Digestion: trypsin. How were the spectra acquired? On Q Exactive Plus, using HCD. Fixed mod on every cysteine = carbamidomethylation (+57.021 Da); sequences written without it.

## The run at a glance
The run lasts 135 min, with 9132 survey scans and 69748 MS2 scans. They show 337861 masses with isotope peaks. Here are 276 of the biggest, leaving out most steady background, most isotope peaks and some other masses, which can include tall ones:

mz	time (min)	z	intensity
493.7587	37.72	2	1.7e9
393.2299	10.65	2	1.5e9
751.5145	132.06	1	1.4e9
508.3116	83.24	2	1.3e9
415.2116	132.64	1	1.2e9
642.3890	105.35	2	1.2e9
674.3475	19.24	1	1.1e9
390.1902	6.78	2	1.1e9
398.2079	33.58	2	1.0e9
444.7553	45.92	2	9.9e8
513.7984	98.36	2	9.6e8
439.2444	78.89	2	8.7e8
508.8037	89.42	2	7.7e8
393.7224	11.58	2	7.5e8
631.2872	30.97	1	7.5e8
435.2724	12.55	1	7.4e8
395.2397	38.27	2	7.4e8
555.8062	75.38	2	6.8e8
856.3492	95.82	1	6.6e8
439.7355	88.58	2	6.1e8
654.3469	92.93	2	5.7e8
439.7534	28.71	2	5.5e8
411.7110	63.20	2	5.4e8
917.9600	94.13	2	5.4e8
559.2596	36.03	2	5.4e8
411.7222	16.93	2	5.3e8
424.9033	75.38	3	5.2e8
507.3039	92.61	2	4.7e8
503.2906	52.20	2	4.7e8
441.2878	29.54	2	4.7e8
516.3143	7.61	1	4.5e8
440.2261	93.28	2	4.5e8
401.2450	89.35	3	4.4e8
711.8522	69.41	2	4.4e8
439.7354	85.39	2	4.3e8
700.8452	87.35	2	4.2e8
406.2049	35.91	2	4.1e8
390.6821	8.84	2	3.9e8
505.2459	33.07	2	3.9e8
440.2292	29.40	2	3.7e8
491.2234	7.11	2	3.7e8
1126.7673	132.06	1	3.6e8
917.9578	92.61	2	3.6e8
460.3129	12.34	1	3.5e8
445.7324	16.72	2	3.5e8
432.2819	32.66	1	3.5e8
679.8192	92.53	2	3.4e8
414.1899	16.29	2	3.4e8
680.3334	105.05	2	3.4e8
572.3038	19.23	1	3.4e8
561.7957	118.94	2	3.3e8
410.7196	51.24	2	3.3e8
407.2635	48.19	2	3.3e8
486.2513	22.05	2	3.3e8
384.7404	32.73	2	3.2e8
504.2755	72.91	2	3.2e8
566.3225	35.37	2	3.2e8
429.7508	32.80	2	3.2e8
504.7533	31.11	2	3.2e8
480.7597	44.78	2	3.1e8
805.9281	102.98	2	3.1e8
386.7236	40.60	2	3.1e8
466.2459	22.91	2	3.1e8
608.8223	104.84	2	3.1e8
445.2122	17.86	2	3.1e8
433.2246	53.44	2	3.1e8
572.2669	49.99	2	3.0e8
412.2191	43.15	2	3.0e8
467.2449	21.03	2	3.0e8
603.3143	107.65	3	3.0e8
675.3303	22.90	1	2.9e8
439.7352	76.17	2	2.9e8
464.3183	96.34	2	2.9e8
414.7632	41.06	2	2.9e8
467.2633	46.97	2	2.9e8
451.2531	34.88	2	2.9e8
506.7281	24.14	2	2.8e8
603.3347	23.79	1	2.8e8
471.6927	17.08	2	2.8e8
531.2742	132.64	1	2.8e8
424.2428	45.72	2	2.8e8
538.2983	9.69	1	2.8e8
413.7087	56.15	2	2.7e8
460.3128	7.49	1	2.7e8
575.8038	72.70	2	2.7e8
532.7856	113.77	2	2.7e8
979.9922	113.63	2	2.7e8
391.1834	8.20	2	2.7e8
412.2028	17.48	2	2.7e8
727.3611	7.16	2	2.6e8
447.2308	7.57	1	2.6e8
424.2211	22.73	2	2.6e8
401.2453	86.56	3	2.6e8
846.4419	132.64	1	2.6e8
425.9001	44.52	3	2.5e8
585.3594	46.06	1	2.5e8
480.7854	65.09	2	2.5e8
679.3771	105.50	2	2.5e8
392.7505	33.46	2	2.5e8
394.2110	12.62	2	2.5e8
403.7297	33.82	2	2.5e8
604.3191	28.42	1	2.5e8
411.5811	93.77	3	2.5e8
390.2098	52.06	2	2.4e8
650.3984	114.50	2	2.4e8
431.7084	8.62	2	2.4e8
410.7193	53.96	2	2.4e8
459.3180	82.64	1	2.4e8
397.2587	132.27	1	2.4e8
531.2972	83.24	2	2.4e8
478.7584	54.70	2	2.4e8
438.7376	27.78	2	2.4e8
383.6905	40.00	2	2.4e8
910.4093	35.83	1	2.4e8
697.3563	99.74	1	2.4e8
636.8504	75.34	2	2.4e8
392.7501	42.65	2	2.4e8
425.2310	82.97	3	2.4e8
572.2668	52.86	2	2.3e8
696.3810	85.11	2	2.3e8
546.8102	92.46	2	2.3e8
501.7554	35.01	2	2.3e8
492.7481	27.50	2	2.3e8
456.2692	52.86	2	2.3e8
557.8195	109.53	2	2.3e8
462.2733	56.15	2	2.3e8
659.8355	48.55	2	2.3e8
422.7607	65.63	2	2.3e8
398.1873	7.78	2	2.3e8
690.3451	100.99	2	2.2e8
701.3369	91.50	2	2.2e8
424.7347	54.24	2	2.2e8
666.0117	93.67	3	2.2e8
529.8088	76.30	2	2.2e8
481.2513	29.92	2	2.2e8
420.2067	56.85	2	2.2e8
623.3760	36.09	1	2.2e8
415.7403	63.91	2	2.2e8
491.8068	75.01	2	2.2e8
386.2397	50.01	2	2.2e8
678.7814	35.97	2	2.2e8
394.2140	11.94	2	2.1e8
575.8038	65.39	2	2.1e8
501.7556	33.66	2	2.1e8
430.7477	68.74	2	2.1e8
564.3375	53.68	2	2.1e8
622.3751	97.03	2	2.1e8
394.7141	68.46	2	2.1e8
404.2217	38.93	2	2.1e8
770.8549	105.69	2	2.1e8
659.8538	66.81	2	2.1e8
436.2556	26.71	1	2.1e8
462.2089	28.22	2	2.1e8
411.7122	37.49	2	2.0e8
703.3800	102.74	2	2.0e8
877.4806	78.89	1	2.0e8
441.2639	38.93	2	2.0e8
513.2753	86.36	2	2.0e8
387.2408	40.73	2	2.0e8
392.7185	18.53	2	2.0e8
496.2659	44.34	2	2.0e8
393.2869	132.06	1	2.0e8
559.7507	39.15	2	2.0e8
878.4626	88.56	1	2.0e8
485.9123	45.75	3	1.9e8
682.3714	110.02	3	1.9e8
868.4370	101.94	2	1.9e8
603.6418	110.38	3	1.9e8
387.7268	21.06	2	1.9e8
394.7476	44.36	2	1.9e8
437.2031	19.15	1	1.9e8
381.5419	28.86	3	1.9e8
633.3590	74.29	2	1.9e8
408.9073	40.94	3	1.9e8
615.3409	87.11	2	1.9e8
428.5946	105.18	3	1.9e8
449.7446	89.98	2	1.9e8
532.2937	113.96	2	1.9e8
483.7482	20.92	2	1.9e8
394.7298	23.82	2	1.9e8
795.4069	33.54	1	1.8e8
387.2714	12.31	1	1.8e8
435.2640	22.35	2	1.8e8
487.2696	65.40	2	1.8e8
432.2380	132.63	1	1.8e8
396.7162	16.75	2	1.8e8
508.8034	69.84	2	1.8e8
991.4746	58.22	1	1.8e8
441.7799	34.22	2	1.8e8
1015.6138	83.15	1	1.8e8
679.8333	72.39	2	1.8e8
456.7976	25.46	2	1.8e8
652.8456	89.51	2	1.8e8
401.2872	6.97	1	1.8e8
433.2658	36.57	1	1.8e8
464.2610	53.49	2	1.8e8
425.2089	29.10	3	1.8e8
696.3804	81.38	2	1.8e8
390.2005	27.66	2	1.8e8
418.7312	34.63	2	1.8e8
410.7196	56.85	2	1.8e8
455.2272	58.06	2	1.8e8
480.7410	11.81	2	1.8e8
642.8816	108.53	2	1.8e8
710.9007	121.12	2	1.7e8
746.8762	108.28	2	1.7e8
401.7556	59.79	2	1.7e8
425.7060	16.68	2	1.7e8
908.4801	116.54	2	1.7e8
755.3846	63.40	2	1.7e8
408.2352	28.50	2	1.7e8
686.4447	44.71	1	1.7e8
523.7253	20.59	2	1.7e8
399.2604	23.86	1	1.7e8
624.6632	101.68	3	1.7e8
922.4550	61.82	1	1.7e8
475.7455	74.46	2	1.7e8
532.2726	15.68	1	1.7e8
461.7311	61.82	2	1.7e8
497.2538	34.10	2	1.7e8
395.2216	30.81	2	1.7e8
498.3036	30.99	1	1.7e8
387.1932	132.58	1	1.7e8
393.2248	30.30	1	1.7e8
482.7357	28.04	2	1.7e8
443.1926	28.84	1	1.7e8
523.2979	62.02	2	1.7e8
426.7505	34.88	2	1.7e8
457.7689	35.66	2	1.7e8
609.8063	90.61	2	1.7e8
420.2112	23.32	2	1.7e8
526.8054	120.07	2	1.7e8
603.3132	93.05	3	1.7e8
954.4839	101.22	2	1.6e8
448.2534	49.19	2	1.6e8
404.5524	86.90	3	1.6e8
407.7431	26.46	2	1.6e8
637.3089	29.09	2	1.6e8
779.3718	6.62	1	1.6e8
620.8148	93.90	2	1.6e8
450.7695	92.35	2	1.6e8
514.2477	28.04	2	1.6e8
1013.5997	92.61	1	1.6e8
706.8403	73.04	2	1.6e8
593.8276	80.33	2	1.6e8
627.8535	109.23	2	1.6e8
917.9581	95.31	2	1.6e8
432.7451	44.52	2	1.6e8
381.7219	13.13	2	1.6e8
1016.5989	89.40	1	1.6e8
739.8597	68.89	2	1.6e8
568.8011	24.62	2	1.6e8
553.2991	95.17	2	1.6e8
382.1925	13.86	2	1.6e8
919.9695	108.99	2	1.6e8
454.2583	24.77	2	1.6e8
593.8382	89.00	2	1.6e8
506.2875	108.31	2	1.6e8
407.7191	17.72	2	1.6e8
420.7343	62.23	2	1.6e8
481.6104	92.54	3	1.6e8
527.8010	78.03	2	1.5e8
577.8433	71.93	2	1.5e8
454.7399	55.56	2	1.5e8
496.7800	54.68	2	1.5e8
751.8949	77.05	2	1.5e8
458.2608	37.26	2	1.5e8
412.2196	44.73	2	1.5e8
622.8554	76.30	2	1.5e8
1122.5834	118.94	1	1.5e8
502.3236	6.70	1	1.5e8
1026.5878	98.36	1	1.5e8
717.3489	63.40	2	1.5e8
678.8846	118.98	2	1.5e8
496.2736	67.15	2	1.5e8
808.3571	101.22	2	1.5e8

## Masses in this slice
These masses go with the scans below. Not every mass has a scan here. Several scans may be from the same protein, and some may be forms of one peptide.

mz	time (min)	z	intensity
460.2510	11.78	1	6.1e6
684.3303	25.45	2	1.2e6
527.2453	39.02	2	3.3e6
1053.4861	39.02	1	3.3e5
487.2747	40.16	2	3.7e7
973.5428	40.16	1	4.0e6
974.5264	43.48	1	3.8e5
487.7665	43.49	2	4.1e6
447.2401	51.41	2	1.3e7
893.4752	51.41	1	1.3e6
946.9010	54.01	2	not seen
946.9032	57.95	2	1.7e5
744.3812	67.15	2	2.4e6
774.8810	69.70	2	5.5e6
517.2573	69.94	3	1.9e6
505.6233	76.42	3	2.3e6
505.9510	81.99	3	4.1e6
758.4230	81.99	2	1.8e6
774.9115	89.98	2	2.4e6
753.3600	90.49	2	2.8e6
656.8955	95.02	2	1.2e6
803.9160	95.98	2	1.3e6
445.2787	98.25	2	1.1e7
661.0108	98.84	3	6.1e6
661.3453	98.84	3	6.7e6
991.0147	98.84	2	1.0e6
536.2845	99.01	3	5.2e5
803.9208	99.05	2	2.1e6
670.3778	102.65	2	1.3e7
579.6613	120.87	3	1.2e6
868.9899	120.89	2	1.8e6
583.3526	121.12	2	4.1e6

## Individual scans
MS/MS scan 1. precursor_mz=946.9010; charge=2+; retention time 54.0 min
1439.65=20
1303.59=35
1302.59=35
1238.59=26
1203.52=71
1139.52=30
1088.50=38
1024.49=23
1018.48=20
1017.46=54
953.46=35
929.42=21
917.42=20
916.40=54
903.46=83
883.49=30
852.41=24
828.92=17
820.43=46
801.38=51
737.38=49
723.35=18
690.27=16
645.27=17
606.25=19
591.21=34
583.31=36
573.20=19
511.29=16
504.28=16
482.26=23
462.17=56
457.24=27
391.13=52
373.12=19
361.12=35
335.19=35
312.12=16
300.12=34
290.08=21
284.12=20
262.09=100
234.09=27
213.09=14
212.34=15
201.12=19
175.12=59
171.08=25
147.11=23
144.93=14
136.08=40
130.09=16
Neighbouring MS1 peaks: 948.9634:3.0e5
Proposed peptides:
* TCEAEVDATDAM[Oxidation]TFSTK (confident)
Peak labels: 130.09 -> y1-NH3; 147.11 -> y1; 234.09 -> a2; 262.09 -> b2; 290.08 -> internal CE; 335.19 -> y3; 361.12 -> internal CEA; 373.12 -> b3-H2O; 391.13 -> b3; 462.17 -> b4; 482.26 -> y4; 573.20 -> b5-H2O; 583.31 -> y5; 591.21 -> b5; 690.27 -> b6; 737.38 -> y7-CH4SO; 801.38 -> y7; 852.41 -> y8-CH4SO; 916.40 -> y8; 1017.46 -> y9; 1024.49 -> y10-CH4SO; 1139.52 -> y11-CH4SO; 1203.52 -> y11; 1238.59 -> y12-CH4SO; 1302.59 -> y12; 1303.59 -> y12 isotope

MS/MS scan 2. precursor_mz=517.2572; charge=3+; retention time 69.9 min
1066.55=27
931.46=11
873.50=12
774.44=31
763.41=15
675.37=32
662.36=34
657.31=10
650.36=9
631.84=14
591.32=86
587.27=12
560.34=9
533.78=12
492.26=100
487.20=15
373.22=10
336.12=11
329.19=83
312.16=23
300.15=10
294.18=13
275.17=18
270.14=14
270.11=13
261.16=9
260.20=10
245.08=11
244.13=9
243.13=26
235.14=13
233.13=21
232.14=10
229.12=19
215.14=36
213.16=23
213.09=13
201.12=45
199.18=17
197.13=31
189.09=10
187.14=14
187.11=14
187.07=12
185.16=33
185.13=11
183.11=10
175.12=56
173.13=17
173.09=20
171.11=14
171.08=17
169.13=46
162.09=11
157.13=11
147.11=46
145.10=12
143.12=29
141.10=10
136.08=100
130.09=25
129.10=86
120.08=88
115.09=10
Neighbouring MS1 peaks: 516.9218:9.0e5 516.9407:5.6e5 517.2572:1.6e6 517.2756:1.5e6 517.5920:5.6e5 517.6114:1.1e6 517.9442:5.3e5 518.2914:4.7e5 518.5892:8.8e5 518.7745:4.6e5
Proposed peptides:
* IEEDLGETAVYPGR via the M+1 peak (confident)
Peak labels: 136.08 -> Y immonium; 175.12 -> y1; 215.14 -> a2; 232.14 -> y2; 243.13 -> b2; 300.15 -> internal LGE; 312.16 -> y3-NH3; 329.19 -> y3; 487.20 -> b4; 492.26 -> y4; 591.32 -> y5; 657.31 -> b6; 662.36 -> y6; 763.41 -> y7; 931.46 -> y9-H2O

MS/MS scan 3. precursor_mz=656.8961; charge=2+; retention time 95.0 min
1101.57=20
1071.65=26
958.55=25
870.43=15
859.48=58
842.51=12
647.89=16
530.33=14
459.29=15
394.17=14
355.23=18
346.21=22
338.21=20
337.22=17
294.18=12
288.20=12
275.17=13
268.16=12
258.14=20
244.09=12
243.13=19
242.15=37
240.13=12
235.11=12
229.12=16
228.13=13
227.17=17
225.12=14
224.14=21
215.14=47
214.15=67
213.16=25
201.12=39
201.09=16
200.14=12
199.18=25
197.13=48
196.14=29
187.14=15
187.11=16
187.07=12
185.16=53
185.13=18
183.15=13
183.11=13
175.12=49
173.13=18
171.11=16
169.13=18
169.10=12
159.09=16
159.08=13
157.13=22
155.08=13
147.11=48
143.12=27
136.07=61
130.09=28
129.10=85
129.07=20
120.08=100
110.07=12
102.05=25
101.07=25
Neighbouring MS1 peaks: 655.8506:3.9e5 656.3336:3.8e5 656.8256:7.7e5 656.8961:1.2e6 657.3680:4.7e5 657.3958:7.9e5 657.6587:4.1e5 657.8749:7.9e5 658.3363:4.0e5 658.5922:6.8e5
Proposed peptides:
* QILVSELALAQK (confident)
Peak labels: 101.07 -> a1; 102.05 -> E immonium; 129.10 -> y1-H2O; 130.09 -> y1-NH3; 147.11 -> y1; 214.15 -> a2; 224.14 -> b2-H2O; 225.12 -> b2-NH3; 242.15 -> b2; 258.14 -> y2-NH3; 275.17 -> y2; 337.22 -> b3-H2O; 338.21 -> b3-NH3; 346.21 -> y3; 355.23 -> b3; 459.29 -> y4; 530.33 -> y5; 647.89 -> precursor-H2O++; 859.48 -> y8; 958.55 -> y9

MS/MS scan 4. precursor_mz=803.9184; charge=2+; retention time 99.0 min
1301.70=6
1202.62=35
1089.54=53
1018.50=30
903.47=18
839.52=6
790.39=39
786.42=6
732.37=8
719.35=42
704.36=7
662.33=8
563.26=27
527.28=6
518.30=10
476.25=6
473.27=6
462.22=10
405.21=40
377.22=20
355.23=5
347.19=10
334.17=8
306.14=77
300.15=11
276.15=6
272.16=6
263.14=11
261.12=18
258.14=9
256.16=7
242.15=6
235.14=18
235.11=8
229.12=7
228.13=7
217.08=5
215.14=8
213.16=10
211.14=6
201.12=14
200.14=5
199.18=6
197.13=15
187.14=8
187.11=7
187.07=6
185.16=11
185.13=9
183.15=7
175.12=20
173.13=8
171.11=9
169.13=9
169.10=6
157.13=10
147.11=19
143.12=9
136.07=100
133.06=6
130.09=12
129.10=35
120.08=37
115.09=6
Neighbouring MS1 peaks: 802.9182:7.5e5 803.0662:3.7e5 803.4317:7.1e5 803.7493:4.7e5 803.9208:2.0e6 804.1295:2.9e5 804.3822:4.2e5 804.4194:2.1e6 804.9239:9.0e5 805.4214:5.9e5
Proposed peptides:
* AAYVIADIAGVTDAEK (confident)
Peak labels: 115.09 -> a2; 129.10 -> y1-H2O; 130.09 -> y1-NH3; 136.07 -> Y immonium; 147.11 -> y1; 157.13 -> internal IA-CO; 173.13 -> internal VT-CO; 185.13 -> internal IA; 185.16 -> internal VI-CO; 187.07 -> internal AD; 201.12 -> internal VT; 213.16 -> internal VI; 217.08 -> internal TD; 228.13 -> internal AGV; 229.12 -> internal DI; 235.11 -> internal AY; 235.14 -> internal YV-CO; 242.15 -> internal IAG; 258.14 -> y2-H2O; 263.14 -> internal YV; 276.15 -> y2; 300.15 -> internal IAD; 306.14 -> b3; 334.17 -> internal AYV; 347.19 -> y3; 377.22 -> a4; 405.21 -> b4; 462.22 -> y4; 518.30 -> b5; 563.26 -> y5; 662.33 -> y6; 704.36 -> b7; 719.35 -> y7; 790.39 -> y8; 903.47 -> y9; 1018.50 -> y10; 1089.54 -> y11; 1202.62 -> y12; 1301.70 -> y13

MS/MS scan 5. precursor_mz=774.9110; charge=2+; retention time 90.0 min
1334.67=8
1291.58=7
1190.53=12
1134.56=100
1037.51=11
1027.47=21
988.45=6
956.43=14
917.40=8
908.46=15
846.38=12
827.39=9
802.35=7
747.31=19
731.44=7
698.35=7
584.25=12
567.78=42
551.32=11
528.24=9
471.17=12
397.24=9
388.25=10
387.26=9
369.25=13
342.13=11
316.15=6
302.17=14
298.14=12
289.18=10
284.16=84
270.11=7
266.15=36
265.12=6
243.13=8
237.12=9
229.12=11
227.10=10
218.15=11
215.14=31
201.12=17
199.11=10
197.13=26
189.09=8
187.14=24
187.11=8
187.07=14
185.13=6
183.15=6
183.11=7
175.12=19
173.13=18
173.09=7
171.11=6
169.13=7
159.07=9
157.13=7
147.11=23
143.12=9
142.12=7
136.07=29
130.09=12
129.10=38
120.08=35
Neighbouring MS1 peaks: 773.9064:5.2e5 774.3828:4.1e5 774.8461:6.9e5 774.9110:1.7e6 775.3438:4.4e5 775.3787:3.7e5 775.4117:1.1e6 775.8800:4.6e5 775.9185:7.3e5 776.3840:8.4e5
Proposed peptides:
* LTSLPEDELYVAAK (confident)
Peak labels: 129.10 -> y1-H2O; 130.09 -> y1-NH3; 136.07 -> Y immonium; 143.12 -> internal VA-CO; 147.11 -> y1; 171.11 -> internal VA; 187.14 -> a2; 189.09 -> internal TS; 197.13 -> b2-H2O; 199.11 -> internal PE-CO; 201.12 -> y2-NH3; 215.14 -> b2; 218.15 -> y2; 227.10 -> internal PE; 243.13 -> internal EL; 284.16 -> b3-H2O; 289.18 -> y3; 302.17 -> b3; 342.13 -> internal PED; 388.25 -> y4; 397.24 -> b4-H2O; 471.17 -> internal PEDE; 551.32 -> y5; 567.78 -> y10++; 584.25 -> internal PEDEL; 747.31 -> internal PEDELY; 908.46 -> y8; 1037.51 -> y9; 1134.56 -> y10; 1334.67 -> y12

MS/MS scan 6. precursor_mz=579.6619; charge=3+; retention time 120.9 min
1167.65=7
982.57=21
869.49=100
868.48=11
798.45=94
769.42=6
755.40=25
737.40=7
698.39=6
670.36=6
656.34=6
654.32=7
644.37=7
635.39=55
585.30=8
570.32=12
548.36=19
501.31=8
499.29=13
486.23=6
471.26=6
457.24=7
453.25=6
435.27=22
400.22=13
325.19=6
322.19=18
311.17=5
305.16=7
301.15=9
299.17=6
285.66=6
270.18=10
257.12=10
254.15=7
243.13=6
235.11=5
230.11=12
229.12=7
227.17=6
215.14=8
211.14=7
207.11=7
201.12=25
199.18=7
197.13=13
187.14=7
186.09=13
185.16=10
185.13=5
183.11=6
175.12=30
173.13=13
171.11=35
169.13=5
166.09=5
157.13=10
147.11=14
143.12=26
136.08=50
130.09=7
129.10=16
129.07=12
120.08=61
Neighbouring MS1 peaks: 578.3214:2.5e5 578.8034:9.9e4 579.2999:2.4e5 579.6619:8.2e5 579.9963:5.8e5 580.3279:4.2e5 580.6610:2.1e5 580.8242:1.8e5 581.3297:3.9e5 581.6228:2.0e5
Proposed peptides:
* VAVTGAAGQIAYSLLFR (confident)
Peak labels: 120.08 -> F immonium; 129.07 -> internal GA; 136.08 -> Y immonium; 143.12 -> a2; 157.13 -> internal IA-CO; 171.11 -> b2; 173.13 -> internal VT-CO; 175.12 -> y1; 183.11 -> internal VT-H2O; 185.13 -> internal IA; 186.09 -> internal GQ; 199.18 -> internal LL-CO; 201.12 -> internal VT; 207.11 -> internal AY-CO; 227.17 -> internal LL; 230.11 -> internal TGA; 235.11 -> internal AY; 257.12 -> internal AGQ; 270.18 -> b3; 299.17 -> internal GQI; 301.15 -> internal TGAA; 305.16 -> y2-NH3; 322.19 -> y2; 435.27 -> y3; 499.29 -> b6; 548.36 -> y4; 570.32 -> b7; 635.39 -> y5; 737.40 -> b9-H2O; 755.40 -> b9; 798.45 -> y6; 868.48 -> b10; 869.49 -> y7; 982.57 -> y8; 1167.65 -> y10

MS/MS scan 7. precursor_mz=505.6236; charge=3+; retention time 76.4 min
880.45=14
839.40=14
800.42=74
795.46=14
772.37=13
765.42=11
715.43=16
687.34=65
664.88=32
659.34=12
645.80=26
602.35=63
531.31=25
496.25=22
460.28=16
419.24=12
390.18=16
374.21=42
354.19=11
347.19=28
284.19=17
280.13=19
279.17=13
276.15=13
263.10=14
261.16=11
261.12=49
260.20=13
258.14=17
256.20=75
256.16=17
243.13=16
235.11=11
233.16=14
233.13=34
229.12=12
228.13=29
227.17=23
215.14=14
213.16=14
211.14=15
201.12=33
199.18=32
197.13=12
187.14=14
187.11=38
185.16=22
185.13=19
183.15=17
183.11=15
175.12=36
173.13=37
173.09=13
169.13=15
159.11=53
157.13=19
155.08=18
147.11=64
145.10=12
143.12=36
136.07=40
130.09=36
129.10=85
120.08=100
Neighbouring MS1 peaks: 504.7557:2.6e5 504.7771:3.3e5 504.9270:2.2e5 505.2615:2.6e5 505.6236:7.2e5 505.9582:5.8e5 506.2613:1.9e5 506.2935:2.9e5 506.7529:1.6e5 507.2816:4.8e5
Proposed peptides:
* SVNRTELIAAIAEK (confident)
Peak labels: 129.10 -> y1-H2O; 130.09 -> y1-NH3; 147.11 -> y1; 159.11 -> a2; 187.11 -> b2; 256.16 -> internal IAA; 258.14 -> y2-H2O; 276.15 -> y2; 347.19 -> y3; 460.28 -> y4; 531.31 -> y5; 602.35 -> y6; 659.34 -> a6; 664.88 -> y12++; 687.34 -> b6; 715.43 -> y7; 800.42 -> b7

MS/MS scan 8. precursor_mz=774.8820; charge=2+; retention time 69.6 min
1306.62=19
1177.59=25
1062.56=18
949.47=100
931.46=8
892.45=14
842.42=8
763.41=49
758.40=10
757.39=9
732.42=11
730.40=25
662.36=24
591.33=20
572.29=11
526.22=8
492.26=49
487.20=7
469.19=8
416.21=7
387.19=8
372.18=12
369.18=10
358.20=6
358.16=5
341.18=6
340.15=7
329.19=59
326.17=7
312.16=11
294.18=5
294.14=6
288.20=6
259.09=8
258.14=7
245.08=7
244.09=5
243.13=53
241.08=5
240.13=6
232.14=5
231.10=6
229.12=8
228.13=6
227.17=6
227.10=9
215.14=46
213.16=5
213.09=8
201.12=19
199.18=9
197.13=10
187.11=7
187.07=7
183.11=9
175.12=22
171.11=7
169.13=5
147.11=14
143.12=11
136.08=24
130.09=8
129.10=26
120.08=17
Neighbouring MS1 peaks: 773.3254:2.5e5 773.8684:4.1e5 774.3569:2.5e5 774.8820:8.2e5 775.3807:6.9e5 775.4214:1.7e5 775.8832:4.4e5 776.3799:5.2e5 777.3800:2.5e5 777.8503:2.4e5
Proposed peptides:
* IEEDLGETAVYPGR (confident)
Peak labels: 136.08 -> Y immonium; 143.12 -> internal LG-CO; 171.11 -> internal LG; 175.12 -> y1; 187.07 -> internal GE; 201.12 -> internal DL-CO; 213.09 -> internal ET-H2O; 215.14 -> a2; 229.12 -> internal DL; 231.10 -> internal ET; 232.14 -> y2; 241.08 -> internal EE-H2O; 243.13 -> b2; 245.08 -> internal ED; 259.09 -> internal EE; 329.19 -> y3; 340.15 -> internal EDL-H2O; 358.16 -> internal EDL; 372.18 -> b3; 469.19 -> b4-H2O; 487.20 -> b4; 492.26 -> y4; 591.33 -> y5; 662.36 -> y6; 763.41 -> y7; 892.45 -> y8; 931.46 -> y9-H2O; 949.47 -> y9; 1062.56 -> y10; 1177.59 -> y11; 1306.62 -> y12

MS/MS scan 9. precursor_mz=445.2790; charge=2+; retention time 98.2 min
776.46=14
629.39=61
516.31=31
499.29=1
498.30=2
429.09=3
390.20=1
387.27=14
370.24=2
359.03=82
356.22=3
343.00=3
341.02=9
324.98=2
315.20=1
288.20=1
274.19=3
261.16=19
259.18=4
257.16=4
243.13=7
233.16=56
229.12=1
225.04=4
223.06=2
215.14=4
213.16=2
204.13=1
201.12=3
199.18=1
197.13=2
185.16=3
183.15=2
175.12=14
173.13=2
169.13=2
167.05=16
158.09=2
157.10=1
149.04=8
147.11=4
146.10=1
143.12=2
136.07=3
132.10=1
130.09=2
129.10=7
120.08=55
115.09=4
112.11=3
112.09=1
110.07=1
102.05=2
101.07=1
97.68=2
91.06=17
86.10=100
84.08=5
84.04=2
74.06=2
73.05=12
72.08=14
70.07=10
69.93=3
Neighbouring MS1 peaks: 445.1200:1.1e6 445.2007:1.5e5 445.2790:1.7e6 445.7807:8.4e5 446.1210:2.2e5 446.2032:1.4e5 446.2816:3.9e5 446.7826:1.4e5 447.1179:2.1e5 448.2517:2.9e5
Proposed peptides:
* LIEFIVR (possible)
* [Delta:H(2)C(2)]-SLYLVIR (unlikely)
More than one peptide fits the precursor and some of the fragments.
Peak labels (first sequence): 72.08 -> V immonium; 84.04 -> E-H2O immonium; 86.10 -> L/I immonium; 102.05 -> E immonium; 112.09 -> R-NH3 immonium; 120.08 -> F immonium; 158.09 -> y1-NH3; 175.12 -> y1; 199.18 -> a2; 257.16 -> y2-NH3; 274.19 -> y2; 356.22 -> b3; 370.24 -> y3-NH3; 387.27 -> y3; 390.20 -> internal IEF; 776.46 -> y6

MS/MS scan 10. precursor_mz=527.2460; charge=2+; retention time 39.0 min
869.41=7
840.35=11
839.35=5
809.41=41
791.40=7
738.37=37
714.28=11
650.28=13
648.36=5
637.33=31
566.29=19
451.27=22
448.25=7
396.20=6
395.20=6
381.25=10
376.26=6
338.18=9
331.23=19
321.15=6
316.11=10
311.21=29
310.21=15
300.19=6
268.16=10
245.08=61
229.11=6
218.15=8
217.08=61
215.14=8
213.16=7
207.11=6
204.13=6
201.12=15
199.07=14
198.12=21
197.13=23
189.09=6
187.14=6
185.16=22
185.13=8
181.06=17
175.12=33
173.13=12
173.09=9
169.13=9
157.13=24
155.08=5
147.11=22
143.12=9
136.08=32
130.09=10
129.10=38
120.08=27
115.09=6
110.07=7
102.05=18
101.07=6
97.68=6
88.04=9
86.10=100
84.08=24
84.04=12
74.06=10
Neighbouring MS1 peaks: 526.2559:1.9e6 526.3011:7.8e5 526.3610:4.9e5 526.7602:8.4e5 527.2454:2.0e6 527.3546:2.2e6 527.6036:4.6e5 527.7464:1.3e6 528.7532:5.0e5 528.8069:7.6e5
Proposed peptides:
* DEATADLYR (confident)
Peak labels: 74.06 -> T immonium; 84.04 -> E-H2O immonium; 86.10 -> L/I immonium; 88.04 -> a1; 102.05 -> E immonium; 136.08 -> Y immonium; 155.08 -> internal AT-H2O; 173.09 -> internal AT; 175.12 -> y1; 217.08 -> a2; 245.08 -> b2; 316.11 -> b3; 321.15 -> y2-NH3; 338.18 -> y2; 396.20 -> y7-H2O++; 451.27 -> y3; 566.29 -> y4; 637.33 -> y5; 738.37 -> y6; 791.40 -> y7-H2O; 809.41 -> y7

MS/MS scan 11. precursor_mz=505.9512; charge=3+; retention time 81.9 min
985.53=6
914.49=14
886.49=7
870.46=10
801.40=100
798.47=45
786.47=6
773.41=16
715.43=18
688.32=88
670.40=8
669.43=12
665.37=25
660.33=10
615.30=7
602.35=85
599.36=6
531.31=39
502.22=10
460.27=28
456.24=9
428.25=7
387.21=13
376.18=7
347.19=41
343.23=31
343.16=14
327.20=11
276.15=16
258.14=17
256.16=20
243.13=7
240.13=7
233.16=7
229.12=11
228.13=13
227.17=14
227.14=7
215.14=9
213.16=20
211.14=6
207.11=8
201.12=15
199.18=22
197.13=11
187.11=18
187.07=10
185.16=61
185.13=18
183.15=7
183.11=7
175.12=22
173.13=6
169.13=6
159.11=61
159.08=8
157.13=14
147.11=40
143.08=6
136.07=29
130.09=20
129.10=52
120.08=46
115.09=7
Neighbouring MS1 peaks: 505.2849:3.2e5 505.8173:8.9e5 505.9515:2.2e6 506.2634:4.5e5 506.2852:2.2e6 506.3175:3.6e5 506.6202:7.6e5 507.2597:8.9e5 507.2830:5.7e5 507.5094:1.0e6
Relative to scan 7, the neutral mass is about 0.98 Da heavier. The peaks in common include that scan's b2, y1, y2, y3, y4, y5, y6 and y7. Moved by the same mass, divided by the ion's charge: that scan's b6 to 688.32, b7 to 801.40, y12++ to 665.37.
Proposed peptides:
* SVN[Deamidated]RTELIAAIAEK (probable)
Peak labels: 115.09 -> internal AA-CO; 129.10 -> y1-H2O; 130.09 -> y1-NH3; 143.08 -> internal AA; 147.11 -> y1; 157.13 -> internal IA-CO; 159.11 -> a2; 185.13 -> internal IA; 187.11 -> b2; 199.18 -> internal LI-CO; 215.14 -> internal EL-CO; 227.17 -> internal LI; 243.13 -> internal EL; 256.16 -> internal IAA; 258.14 -> y2-H2O; 276.15 -> y2; 327.20 -> internal AAIA; 347.19 -> y3; 460.27 -> y4; 502.22 -> internal N[Deamidated]RTE; 531.31 -> y5; 602.35 -> y6; 660.33 -> a6; 665.37 -> y12++; 688.32 -> b6; 715.43 -> y7; 773.41 -> a7; 801.40 -> b7; 886.49 -> a8; 914.49 -> b8; 985.53 -> b9

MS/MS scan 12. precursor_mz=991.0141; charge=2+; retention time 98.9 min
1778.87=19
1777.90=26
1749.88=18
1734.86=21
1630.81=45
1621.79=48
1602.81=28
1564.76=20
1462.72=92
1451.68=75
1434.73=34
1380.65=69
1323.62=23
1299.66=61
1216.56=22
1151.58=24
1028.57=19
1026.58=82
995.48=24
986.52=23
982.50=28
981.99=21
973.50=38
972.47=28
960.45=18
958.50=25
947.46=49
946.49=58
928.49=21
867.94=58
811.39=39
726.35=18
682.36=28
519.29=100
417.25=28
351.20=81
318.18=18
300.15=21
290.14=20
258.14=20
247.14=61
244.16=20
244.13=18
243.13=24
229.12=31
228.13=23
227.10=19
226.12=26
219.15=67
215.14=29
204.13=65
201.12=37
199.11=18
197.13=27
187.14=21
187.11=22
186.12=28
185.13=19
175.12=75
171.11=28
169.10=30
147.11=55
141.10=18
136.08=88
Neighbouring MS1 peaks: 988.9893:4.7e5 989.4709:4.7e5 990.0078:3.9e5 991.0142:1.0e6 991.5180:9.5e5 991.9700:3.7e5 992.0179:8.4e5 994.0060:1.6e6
Proposed peptides:
* FVLGLAGGDRPSEYPAFGK (confident)
Peak labels: 136.08 -> Y immonium; 141.10 -> internal PA-CO; 147.11 -> y1; 169.10 -> internal PA; 171.11 -> internal LG; 185.13 -> internal LA; 186.12 -> y2-H2O; 187.11 -> y2-NH3; 204.13 -> y2; 219.15 -> a2; 247.14 -> b2; 351.20 -> y3; 417.25 -> b4; 519.29 -> y5; 682.36 -> y6; 726.35 -> y14++; 811.39 -> y7; 867.94 -> y17++; 981.99 -> precursor-H2O++; 982.50 -> precursor-NH3++; 986.52 -> b10; 995.48 -> y9; 1151.58 -> y10; 1299.66 -> b13; 1323.62 -> y12; 1380.65 -> y13; 1434.73 -> a14; 1451.68 -> y14; 1462.72 -> b14; 1564.76 -> y15; 1621.79 -> y16; 1630.81 -> b16; 1734.86 -> y17; 1749.88 -> a17; 1777.90 -> b17

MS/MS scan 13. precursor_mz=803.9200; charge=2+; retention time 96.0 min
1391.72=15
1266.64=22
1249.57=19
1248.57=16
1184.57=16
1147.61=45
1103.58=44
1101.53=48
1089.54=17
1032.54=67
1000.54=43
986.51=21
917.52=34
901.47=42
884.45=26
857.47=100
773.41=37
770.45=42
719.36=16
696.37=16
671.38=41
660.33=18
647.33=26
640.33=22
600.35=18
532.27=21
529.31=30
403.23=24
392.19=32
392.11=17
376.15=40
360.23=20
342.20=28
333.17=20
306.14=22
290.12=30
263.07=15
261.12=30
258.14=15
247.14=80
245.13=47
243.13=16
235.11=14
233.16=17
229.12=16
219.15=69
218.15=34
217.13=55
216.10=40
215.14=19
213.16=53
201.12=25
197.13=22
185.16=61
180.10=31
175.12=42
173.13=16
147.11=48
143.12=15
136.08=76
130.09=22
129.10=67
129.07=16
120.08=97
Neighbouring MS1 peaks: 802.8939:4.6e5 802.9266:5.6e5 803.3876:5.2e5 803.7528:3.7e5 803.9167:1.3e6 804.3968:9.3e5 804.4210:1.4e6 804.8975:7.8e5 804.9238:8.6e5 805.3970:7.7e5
Same precursor as scan 4, but 3 min earlier. Shared peaks include that scan's b3, y1, y7 and y11.
Proposed peptides:
* AAYVIADIAGVTDAEK (probable)
Peak labels: 129.10 -> y1-H2O; 130.09 -> y1-NH3; 136.08 -> Y immonium; 147.11 -> y1; 258.14 -> y2-H2O; 306.14 -> b3; 719.36 -> y7; 1089.54 -> y11

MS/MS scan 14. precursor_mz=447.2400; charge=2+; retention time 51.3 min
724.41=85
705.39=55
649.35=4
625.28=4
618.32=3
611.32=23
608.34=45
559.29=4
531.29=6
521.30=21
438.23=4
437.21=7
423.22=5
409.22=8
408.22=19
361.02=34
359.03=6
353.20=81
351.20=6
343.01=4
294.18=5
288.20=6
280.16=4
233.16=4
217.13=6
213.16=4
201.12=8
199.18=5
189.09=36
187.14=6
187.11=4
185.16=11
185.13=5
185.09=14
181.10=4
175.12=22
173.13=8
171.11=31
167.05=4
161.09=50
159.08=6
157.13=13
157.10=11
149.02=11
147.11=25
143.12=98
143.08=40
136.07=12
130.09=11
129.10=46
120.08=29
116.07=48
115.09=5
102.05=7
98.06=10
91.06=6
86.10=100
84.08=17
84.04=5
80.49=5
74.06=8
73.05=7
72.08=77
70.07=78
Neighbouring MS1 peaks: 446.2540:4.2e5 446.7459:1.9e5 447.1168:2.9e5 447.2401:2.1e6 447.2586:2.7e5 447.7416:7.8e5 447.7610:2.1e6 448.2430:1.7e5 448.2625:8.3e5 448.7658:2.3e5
Proposed peptides:
* STPSLGGFK (confident)
Peak labels: 70.07 -> P immonium; 74.06 -> T immonium; 84.08 -> K-NH3 immonium; 86.10 -> L/I immonium; 120.08 -> F immonium; 129.10 -> y1-H2O; 130.09 -> y1-NH3; 143.12 -> internal LG-CO; 147.11 -> y1; 157.10 -> internal PS-CO; 161.09 -> a2; 171.11 -> internal LG; 173.13 -> internal SL-CO; 185.09 -> internal PS; 189.09 -> b2; 201.12 -> internal SL; 294.18 -> y2; 351.20 -> y3; 353.20 -> y7++; 408.22 -> y4; 438.23 -> precursor-H2O++; 521.30 -> y5; 559.29 -> internal PSLGGF; 608.34 -> y6; 705.39 -> y7

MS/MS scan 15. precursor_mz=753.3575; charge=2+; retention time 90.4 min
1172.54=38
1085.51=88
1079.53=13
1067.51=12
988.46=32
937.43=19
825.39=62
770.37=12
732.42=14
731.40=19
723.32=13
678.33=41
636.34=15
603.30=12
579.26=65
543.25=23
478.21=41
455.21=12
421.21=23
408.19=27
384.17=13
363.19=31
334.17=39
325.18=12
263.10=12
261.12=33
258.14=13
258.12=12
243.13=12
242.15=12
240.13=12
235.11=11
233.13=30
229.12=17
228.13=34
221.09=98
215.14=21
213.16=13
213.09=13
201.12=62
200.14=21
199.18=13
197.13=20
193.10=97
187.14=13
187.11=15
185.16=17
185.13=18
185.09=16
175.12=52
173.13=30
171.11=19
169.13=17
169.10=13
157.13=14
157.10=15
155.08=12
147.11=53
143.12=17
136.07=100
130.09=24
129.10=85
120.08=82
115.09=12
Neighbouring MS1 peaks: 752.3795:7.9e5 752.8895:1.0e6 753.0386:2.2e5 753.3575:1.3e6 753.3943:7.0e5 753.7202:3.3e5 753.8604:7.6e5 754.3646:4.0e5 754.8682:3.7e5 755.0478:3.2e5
Proposed peptides:
* GYISPYFVTN[Deamidated]TDK (confident)
Peak labels: 120.08 -> F immonium; 129.10 -> y1-H2O; 130.09 -> y1-NH3; 136.07 -> Y immonium; 147.11 -> y1; 157.10 -> internal SP-CO; 173.13 -> internal IS-CO; 185.09 -> internal SP; 193.10 -> a2; 201.12 -> internal IS; 221.09 -> b2; 233.13 -> internal PY-CO; 261.12 -> internal PY; 334.17 -> b3; 363.19 -> y3; 408.19 -> internal PYF; 421.21 -> b4; 478.21 -> y4; 543.25 -> y9++; 579.26 -> y5; 678.33 -> y6; 825.39 -> y7; 988.46 -> y8; 1067.51 -> y9-H2O; 1085.51 -> y9; 1172.54 -> y10

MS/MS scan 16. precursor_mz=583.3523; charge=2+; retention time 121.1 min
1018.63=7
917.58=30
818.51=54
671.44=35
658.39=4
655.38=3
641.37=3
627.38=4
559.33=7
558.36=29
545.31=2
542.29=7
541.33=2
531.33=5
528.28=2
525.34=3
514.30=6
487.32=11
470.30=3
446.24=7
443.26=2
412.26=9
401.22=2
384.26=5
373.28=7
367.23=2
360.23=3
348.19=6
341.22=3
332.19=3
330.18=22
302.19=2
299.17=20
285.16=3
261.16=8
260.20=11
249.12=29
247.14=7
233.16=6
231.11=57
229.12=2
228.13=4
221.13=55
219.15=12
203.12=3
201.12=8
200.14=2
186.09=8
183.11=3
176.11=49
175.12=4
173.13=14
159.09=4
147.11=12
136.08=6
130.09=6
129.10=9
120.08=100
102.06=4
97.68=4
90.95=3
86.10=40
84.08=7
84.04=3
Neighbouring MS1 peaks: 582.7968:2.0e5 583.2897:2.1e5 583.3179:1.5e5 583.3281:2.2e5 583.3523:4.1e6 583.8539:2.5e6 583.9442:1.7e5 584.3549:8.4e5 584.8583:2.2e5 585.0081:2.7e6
Proposed peptides:
* FTVFLANLLK (confident)
Peak labels: 84.08 -> K-NH3 immonium; 86.10 -> L/I immonium; 120.08 -> F immonium; 129.10 -> y1-H2O; 130.09 -> y1-NH3; 147.11 -> y1; 173.13 -> internal TV-CO; 183.11 -> internal TV-H2O; 186.09 -> internal AN; 200.14 -> internal NL-CO; 201.12 -> internal TV; 219.15 -> internal VF-CO; 221.13 -> a2; 228.13 -> internal NL; 231.11 -> b2-H2O; 233.16 -> internal FL-CO; 247.14 -> internal VF; 249.12 -> b2; 260.20 -> y2; 261.16 -> internal FL; 299.17 -> internal LAN; 330.18 -> b3-H2O; 341.22 -> internal NLL; 348.19 -> b3; 360.23 -> internal VFL; 373.28 -> y3; 412.26 -> internal LANL; 446.24 -> internal FLAN; 470.30 -> y4-NH3; 487.32 -> y4; 558.36 -> y5; 671.44 -> y6; 818.51 -> y7; 917.58 -> y8; 1018.63 -> y9

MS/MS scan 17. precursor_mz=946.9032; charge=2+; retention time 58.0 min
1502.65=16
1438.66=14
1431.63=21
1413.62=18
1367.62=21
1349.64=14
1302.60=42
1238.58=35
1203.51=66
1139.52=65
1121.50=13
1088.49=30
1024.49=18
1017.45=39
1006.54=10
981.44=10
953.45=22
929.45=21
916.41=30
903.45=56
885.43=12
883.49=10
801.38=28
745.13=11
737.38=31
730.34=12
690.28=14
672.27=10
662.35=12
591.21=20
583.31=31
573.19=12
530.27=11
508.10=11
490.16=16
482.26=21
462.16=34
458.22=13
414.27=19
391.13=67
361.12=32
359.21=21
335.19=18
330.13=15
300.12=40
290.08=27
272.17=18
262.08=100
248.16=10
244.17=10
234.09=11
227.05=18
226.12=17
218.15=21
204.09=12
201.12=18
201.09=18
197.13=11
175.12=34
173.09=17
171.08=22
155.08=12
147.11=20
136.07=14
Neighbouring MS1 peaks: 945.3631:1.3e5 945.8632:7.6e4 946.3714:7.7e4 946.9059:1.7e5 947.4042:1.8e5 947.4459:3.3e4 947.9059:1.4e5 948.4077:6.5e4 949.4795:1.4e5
Same precursor as scan 1, but 4 min later. The peaks in common include that scan's y3, y4, y5, y7, y8, y9, y11 and y12.
Proposed peptides:
* TCEAEVDATDAM[Oxidation]TFSTK (probable)
Peak labels: 147.11 -> y1; 155.08 -> internal AT-H2O; 173.09 -> internal AT; 201.09 -> internal EA; 234.09 -> a2; 248.16 -> y2; 262.08 -> b2; 290.08 -> internal CE; 330.13 -> internal EAE; 335.19 -> y3; 361.12 -> internal CEA; 391.13 -> b3; 462.16 -> b4; 482.26 -> y4; 490.16 -> internal CEAE; 573.19 -> b5-H2O; 583.31 -> y5; 591.21 -> b5; 672.27 -> b6-H2O; 690.28 -> b6; 730.34 -> y6; 737.38 -> y7-CH4SO; 801.38 -> y7; 916.41 -> y8; 953.45 -> y9-CH4SO; 1017.45 -> y9; 1024.49 -> y10-CH4SO; 1088.49 -> y10; 1139.52 -> y11-CH4SO; 1203.51 -> y11; 1238.58 -> y12-CH4SO; 1302.60 -> y12; 1413.62 -> y13-H2O; 1431.63 -> y13; 1438.66 -> y14-CH4SO; 1502.65 -> y14

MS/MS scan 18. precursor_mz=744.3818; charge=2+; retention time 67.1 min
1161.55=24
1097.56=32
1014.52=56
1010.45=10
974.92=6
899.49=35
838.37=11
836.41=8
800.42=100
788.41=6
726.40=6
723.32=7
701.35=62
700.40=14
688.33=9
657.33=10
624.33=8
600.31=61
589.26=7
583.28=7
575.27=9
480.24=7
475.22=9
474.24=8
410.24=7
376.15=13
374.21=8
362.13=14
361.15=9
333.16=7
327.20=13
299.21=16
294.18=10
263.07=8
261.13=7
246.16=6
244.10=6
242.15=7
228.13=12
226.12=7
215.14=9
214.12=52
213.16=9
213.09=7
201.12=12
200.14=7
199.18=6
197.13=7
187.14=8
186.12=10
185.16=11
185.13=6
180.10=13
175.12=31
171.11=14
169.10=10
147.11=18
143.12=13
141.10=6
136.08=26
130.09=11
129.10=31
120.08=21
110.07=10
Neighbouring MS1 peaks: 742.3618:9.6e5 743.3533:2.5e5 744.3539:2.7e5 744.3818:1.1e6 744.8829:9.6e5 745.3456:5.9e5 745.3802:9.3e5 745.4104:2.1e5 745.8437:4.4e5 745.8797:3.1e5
Proposed peptides:
* GGVIM[Oxidation]DVVTPEQAR (confident)
Peak labels: 175.12 -> y1; 185.16 -> internal VI-CO; 186.12 -> a3; 201.12 -> internal VT; 213.16 -> internal VI; 214.12 -> b3; 246.16 -> y2; 261.13 -> internal IM[Oxidation]; 263.07 -> internal M[Oxidation]D; 299.21 -> a4; 327.20 -> b4; 362.13 -> internal M[Oxidation]DV; 374.21 -> y3; 376.15 -> internal IM[Oxidation]D; 410.24 -> b5-CH4SO; 474.24 -> b5; 475.22 -> internal VIM[Oxidation]D; 583.28 -> y5-NH3; 589.26 -> b6; 600.31 -> y5; 624.33 -> b7-CH4SO; 688.33 -> b7; 701.35 -> y6; 800.42 -> y7; 899.49 -> y8; 1014.52 -> y9; 1097.56 -> y10-CH4SO; 1161.55 -> y10

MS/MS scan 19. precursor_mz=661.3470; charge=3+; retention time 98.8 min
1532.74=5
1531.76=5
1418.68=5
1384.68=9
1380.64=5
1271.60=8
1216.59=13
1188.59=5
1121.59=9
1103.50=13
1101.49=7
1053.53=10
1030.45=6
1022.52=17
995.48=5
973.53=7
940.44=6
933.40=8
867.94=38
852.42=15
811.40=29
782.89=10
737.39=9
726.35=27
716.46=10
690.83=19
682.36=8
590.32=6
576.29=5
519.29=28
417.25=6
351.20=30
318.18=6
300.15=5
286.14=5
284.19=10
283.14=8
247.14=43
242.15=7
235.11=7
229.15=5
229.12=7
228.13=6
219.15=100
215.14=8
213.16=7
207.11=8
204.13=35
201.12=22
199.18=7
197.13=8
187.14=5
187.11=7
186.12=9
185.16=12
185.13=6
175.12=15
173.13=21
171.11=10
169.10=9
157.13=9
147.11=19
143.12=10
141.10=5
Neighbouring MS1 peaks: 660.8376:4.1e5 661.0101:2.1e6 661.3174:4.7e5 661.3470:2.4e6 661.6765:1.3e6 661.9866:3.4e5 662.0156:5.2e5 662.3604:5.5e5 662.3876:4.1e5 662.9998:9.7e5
Proposed peptides:
* FVLGLAGGDRPSEYPAFGK via the M+1 peak (confident)
Peak labels: 141.10 -> internal PA-CO; 143.12 -> internal LG-CO; 147.11 -> y1; 157.13 -> internal LA-CO; 169.10 -> internal PA; 171.11 -> internal LG; 185.13 -> internal LA; 185.16 -> internal VL-CO; 186.12 -> y2-H2O; 187.11 -> y2-NH3; 204.13 -> y2; 213.16 -> internal VL; 219.15 -> a2; 242.15 -> internal GLA; 247.14 -> b2; 284.19 -> internal LGL; 351.20 -> y3; 417.25 -> b4; 519.29 -> y5; 576.29 -> y10++; 682.36 -> y6; 690.83 -> y13++; 726.35 -> y14++; 782.89 -> y15++; 811.40 -> y7; 867.94 -> y17++; 995.48 -> y9; 1380.64 -> y13

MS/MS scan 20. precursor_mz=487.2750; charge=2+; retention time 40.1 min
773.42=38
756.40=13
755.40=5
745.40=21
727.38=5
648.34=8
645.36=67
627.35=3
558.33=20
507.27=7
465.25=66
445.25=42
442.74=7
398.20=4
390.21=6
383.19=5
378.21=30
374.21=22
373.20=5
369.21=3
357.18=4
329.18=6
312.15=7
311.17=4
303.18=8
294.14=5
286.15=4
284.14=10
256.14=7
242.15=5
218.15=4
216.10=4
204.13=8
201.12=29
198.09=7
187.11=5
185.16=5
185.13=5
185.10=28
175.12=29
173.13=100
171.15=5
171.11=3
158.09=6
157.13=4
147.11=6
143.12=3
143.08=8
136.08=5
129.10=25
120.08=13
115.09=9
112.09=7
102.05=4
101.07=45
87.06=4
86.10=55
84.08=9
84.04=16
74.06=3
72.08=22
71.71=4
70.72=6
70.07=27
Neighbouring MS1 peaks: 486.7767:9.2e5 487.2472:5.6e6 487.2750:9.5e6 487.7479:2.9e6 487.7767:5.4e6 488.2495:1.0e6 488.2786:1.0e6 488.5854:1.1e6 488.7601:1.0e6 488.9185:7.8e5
Proposed peptides:
* SLQSLAAQR (confident)
Peak labels: 84.04 -> Q-NH3 immonium; 86.10 -> L/I immonium; 101.07 -> Q immonium; 112.09 -> R-NH3 immonium; 115.09 -> internal AA-CO; 143.08 -> internal AA; 157.13 -> internal LA-CO; 158.09 -> y1-NH3; 173.13 -> a2; 175.12 -> y1; 185.13 -> internal LA; 198.09 -> internal QS-H2O; 201.12 -> b2; 216.10 -> internal QS; 242.15 -> internal LQ; 286.15 -> y2-NH3; 303.18 -> y2; 311.17 -> b3-H2O; 312.15 -> b3-NH3; 329.18 -> b3; 357.18 -> y3-NH3; 374.21 -> y3; 378.21 -> y7-H2O++; 398.20 -> b4-H2O; 445.25 -> y4; 558.33 -> y5; 627.35 -> y6-H2O; 645.36 -> y6; 756.40 -> y7-NH3; 773.42 -> y7

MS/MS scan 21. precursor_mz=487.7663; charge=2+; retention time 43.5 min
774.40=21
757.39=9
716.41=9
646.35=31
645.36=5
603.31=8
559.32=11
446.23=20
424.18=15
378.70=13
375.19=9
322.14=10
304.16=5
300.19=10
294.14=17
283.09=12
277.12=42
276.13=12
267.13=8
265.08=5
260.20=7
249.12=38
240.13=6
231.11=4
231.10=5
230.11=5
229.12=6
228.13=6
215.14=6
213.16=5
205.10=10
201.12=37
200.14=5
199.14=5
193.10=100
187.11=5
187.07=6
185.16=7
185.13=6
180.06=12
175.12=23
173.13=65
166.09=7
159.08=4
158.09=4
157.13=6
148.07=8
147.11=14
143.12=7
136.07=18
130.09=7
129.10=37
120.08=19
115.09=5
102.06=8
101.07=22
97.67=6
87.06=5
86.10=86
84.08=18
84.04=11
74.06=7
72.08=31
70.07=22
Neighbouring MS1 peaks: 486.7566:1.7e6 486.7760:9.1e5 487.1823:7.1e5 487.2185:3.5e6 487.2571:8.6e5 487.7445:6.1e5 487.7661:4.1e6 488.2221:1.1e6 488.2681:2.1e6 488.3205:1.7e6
Relative to scan 20, the neutral mass is about 0.98 Da heavier. The peaks in common include that scan's b2 and y1. Shifted by that mass: that scan's y2 to 304.16, y3 to 375.19, y4 to 446.23, y5 to 559.32, y6 to 646.35.
Proposed peptides:
* SLQSLAAQ[Deamidated]R (confident)
Peak labels: 84.04 -> Q-NH3 immonium; 86.10 -> L/I immonium; 101.07 -> Q immonium; 158.09 -> y1-NH3; 173.13 -> a2; 175.12 -> y1; 201.12 -> b2; 304.16 -> y2; 375.19 -> y3; 378.70 -> y7-H2O++; 446.23 -> y4; 559.32 -> y5; 646.35 -> y6; 757.39 -> y7-NH3; 774.40 -> y7

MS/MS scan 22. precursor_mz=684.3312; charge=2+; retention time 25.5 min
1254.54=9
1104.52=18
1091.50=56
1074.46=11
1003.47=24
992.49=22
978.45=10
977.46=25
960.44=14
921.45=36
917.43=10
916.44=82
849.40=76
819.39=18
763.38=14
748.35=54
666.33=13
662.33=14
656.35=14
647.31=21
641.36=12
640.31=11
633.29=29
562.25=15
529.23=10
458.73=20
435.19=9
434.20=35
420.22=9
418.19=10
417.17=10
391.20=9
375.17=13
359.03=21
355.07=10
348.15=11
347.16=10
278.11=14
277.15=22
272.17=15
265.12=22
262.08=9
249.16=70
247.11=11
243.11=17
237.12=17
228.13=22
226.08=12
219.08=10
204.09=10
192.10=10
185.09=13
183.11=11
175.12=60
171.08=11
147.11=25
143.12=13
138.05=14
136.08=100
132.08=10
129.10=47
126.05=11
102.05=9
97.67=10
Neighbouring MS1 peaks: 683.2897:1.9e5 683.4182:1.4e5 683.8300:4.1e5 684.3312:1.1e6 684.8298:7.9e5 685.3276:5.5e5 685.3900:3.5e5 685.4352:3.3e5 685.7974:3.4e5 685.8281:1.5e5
Proposed peptides:
* IYNQTTNVSGDR (confident)
Peak labels: 136.08 -> Y immonium; 175.12 -> y1; 243.11 -> internal NQ; 249.16 -> a2; 277.15 -> b2; 278.11 -> internal YN; 347.16 -> y3; 391.20 -> b3; 417.17 -> y4-NH3; 434.20 -> y4; 647.31 -> y6; 748.35 -> y7; 849.40 -> y8; 916.44 -> b8-H2O; 917.43 -> b8-NH3; 960.44 -> y9-NH3; 977.46 -> y9; 1003.47 -> b9-H2O; 1091.50 -> y10

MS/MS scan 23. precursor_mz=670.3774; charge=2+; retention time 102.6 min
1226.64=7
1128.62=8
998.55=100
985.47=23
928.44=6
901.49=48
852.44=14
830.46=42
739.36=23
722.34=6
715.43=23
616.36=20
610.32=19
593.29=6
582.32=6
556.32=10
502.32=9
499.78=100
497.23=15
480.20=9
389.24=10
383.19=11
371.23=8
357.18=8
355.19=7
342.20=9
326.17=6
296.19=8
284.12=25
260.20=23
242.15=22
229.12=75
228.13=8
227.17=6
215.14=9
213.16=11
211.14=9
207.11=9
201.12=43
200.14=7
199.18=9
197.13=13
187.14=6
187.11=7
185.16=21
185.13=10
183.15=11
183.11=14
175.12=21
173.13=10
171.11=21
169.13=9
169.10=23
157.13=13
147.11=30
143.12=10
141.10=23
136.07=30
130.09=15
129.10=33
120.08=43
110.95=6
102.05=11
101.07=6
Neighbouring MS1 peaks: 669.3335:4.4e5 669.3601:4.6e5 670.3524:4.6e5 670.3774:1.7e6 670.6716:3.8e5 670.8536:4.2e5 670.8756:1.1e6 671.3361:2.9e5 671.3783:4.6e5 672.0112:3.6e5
Proposed peptides:
* LDLPADVNIEIK (confident)
Peak labels: 102.05 -> E immonium; 129.10 -> y1-H2O; 130.09 -> y1-NH3; 141.10 -> internal PA-CO; 147.11 -> y1; 169.10 -> internal PA; 183.15 -> internal LP-CO; 200.14 -> internal NI-CO; 201.12 -> a2; 211.14 -> internal LP; 228.13 -> internal NI; 229.12 -> b2; 260.20 -> y2; 284.12 -> internal PAD; 326.17 -> internal DLP; 342.20 -> b3; 357.18 -> internal NIE; 371.23 -> y3-H2O; 383.19 -> internal PADV; 389.24 -> y3; 497.23 -> internal PADVN; 499.78 -> y9++; 502.32 -> y4; 556.32 -> y10++; 610.32 -> internal PADVNI; 616.36 -> y5; 715.43 -> y6; 830.46 -> y7; 901.49 -> y8; 998.55 -> y9

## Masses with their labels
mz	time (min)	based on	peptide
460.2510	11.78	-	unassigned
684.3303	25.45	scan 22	IYNQTTNVSGDR
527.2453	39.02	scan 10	DEATADLYR
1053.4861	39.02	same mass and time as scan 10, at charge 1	DEATADLYR
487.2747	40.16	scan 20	SLQSLAAQR
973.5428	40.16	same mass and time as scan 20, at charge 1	SLQSLAAQR
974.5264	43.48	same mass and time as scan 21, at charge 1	SLQSLAAQ[Deamidated]R
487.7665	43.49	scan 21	SLQSLAAQ[Deamidated]R
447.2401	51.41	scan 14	STPSLGGFK
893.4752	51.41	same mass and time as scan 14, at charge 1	STPSLGGFK
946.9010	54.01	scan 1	TCEAEVDATDAM[Oxidation]TFSTK
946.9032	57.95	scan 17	TCEAEVDATDAM[Oxidation]TFSTK
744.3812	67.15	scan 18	GGVIM[Oxidation]DVVTPEQAR
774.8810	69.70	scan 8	IEEDLGETAVYPGR
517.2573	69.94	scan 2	IEEDLGETAVYPGR via the M+1 peak
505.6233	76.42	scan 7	SVNRTELIAAIAEK
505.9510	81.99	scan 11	SVN[Deamidated]RTELIAAIAEK
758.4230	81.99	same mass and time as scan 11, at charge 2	SVN[Deamidated]RTELIAAIAEK
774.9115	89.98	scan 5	LTSLPEDELYVAAK
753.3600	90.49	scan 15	GYISPYFVTN[Deamidated]TDK
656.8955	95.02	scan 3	QILVSELALAQK
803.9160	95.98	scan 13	AAYVIADIAGVTDAEK
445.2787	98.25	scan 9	LIEFIVR (only a guess)
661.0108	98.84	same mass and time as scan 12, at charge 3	FVLGLAGGDRPSEYPAFGK
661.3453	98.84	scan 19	FVLGLAGGDRPSEYPAFGK via the M+1 peak
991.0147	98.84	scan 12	FVLGLAGGDRPSEYPAFGK
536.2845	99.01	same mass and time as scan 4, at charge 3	AAYVIADIAGVTDAEK
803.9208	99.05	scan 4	AAYVIADIAGVTDAEK
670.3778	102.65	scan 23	LDLPADVNIEIK
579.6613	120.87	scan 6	VAVTGAAGQIAYSLLFR
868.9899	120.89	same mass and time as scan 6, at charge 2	VAVTGAAGQIAYSLLFR
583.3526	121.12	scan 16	FTVFLANLLK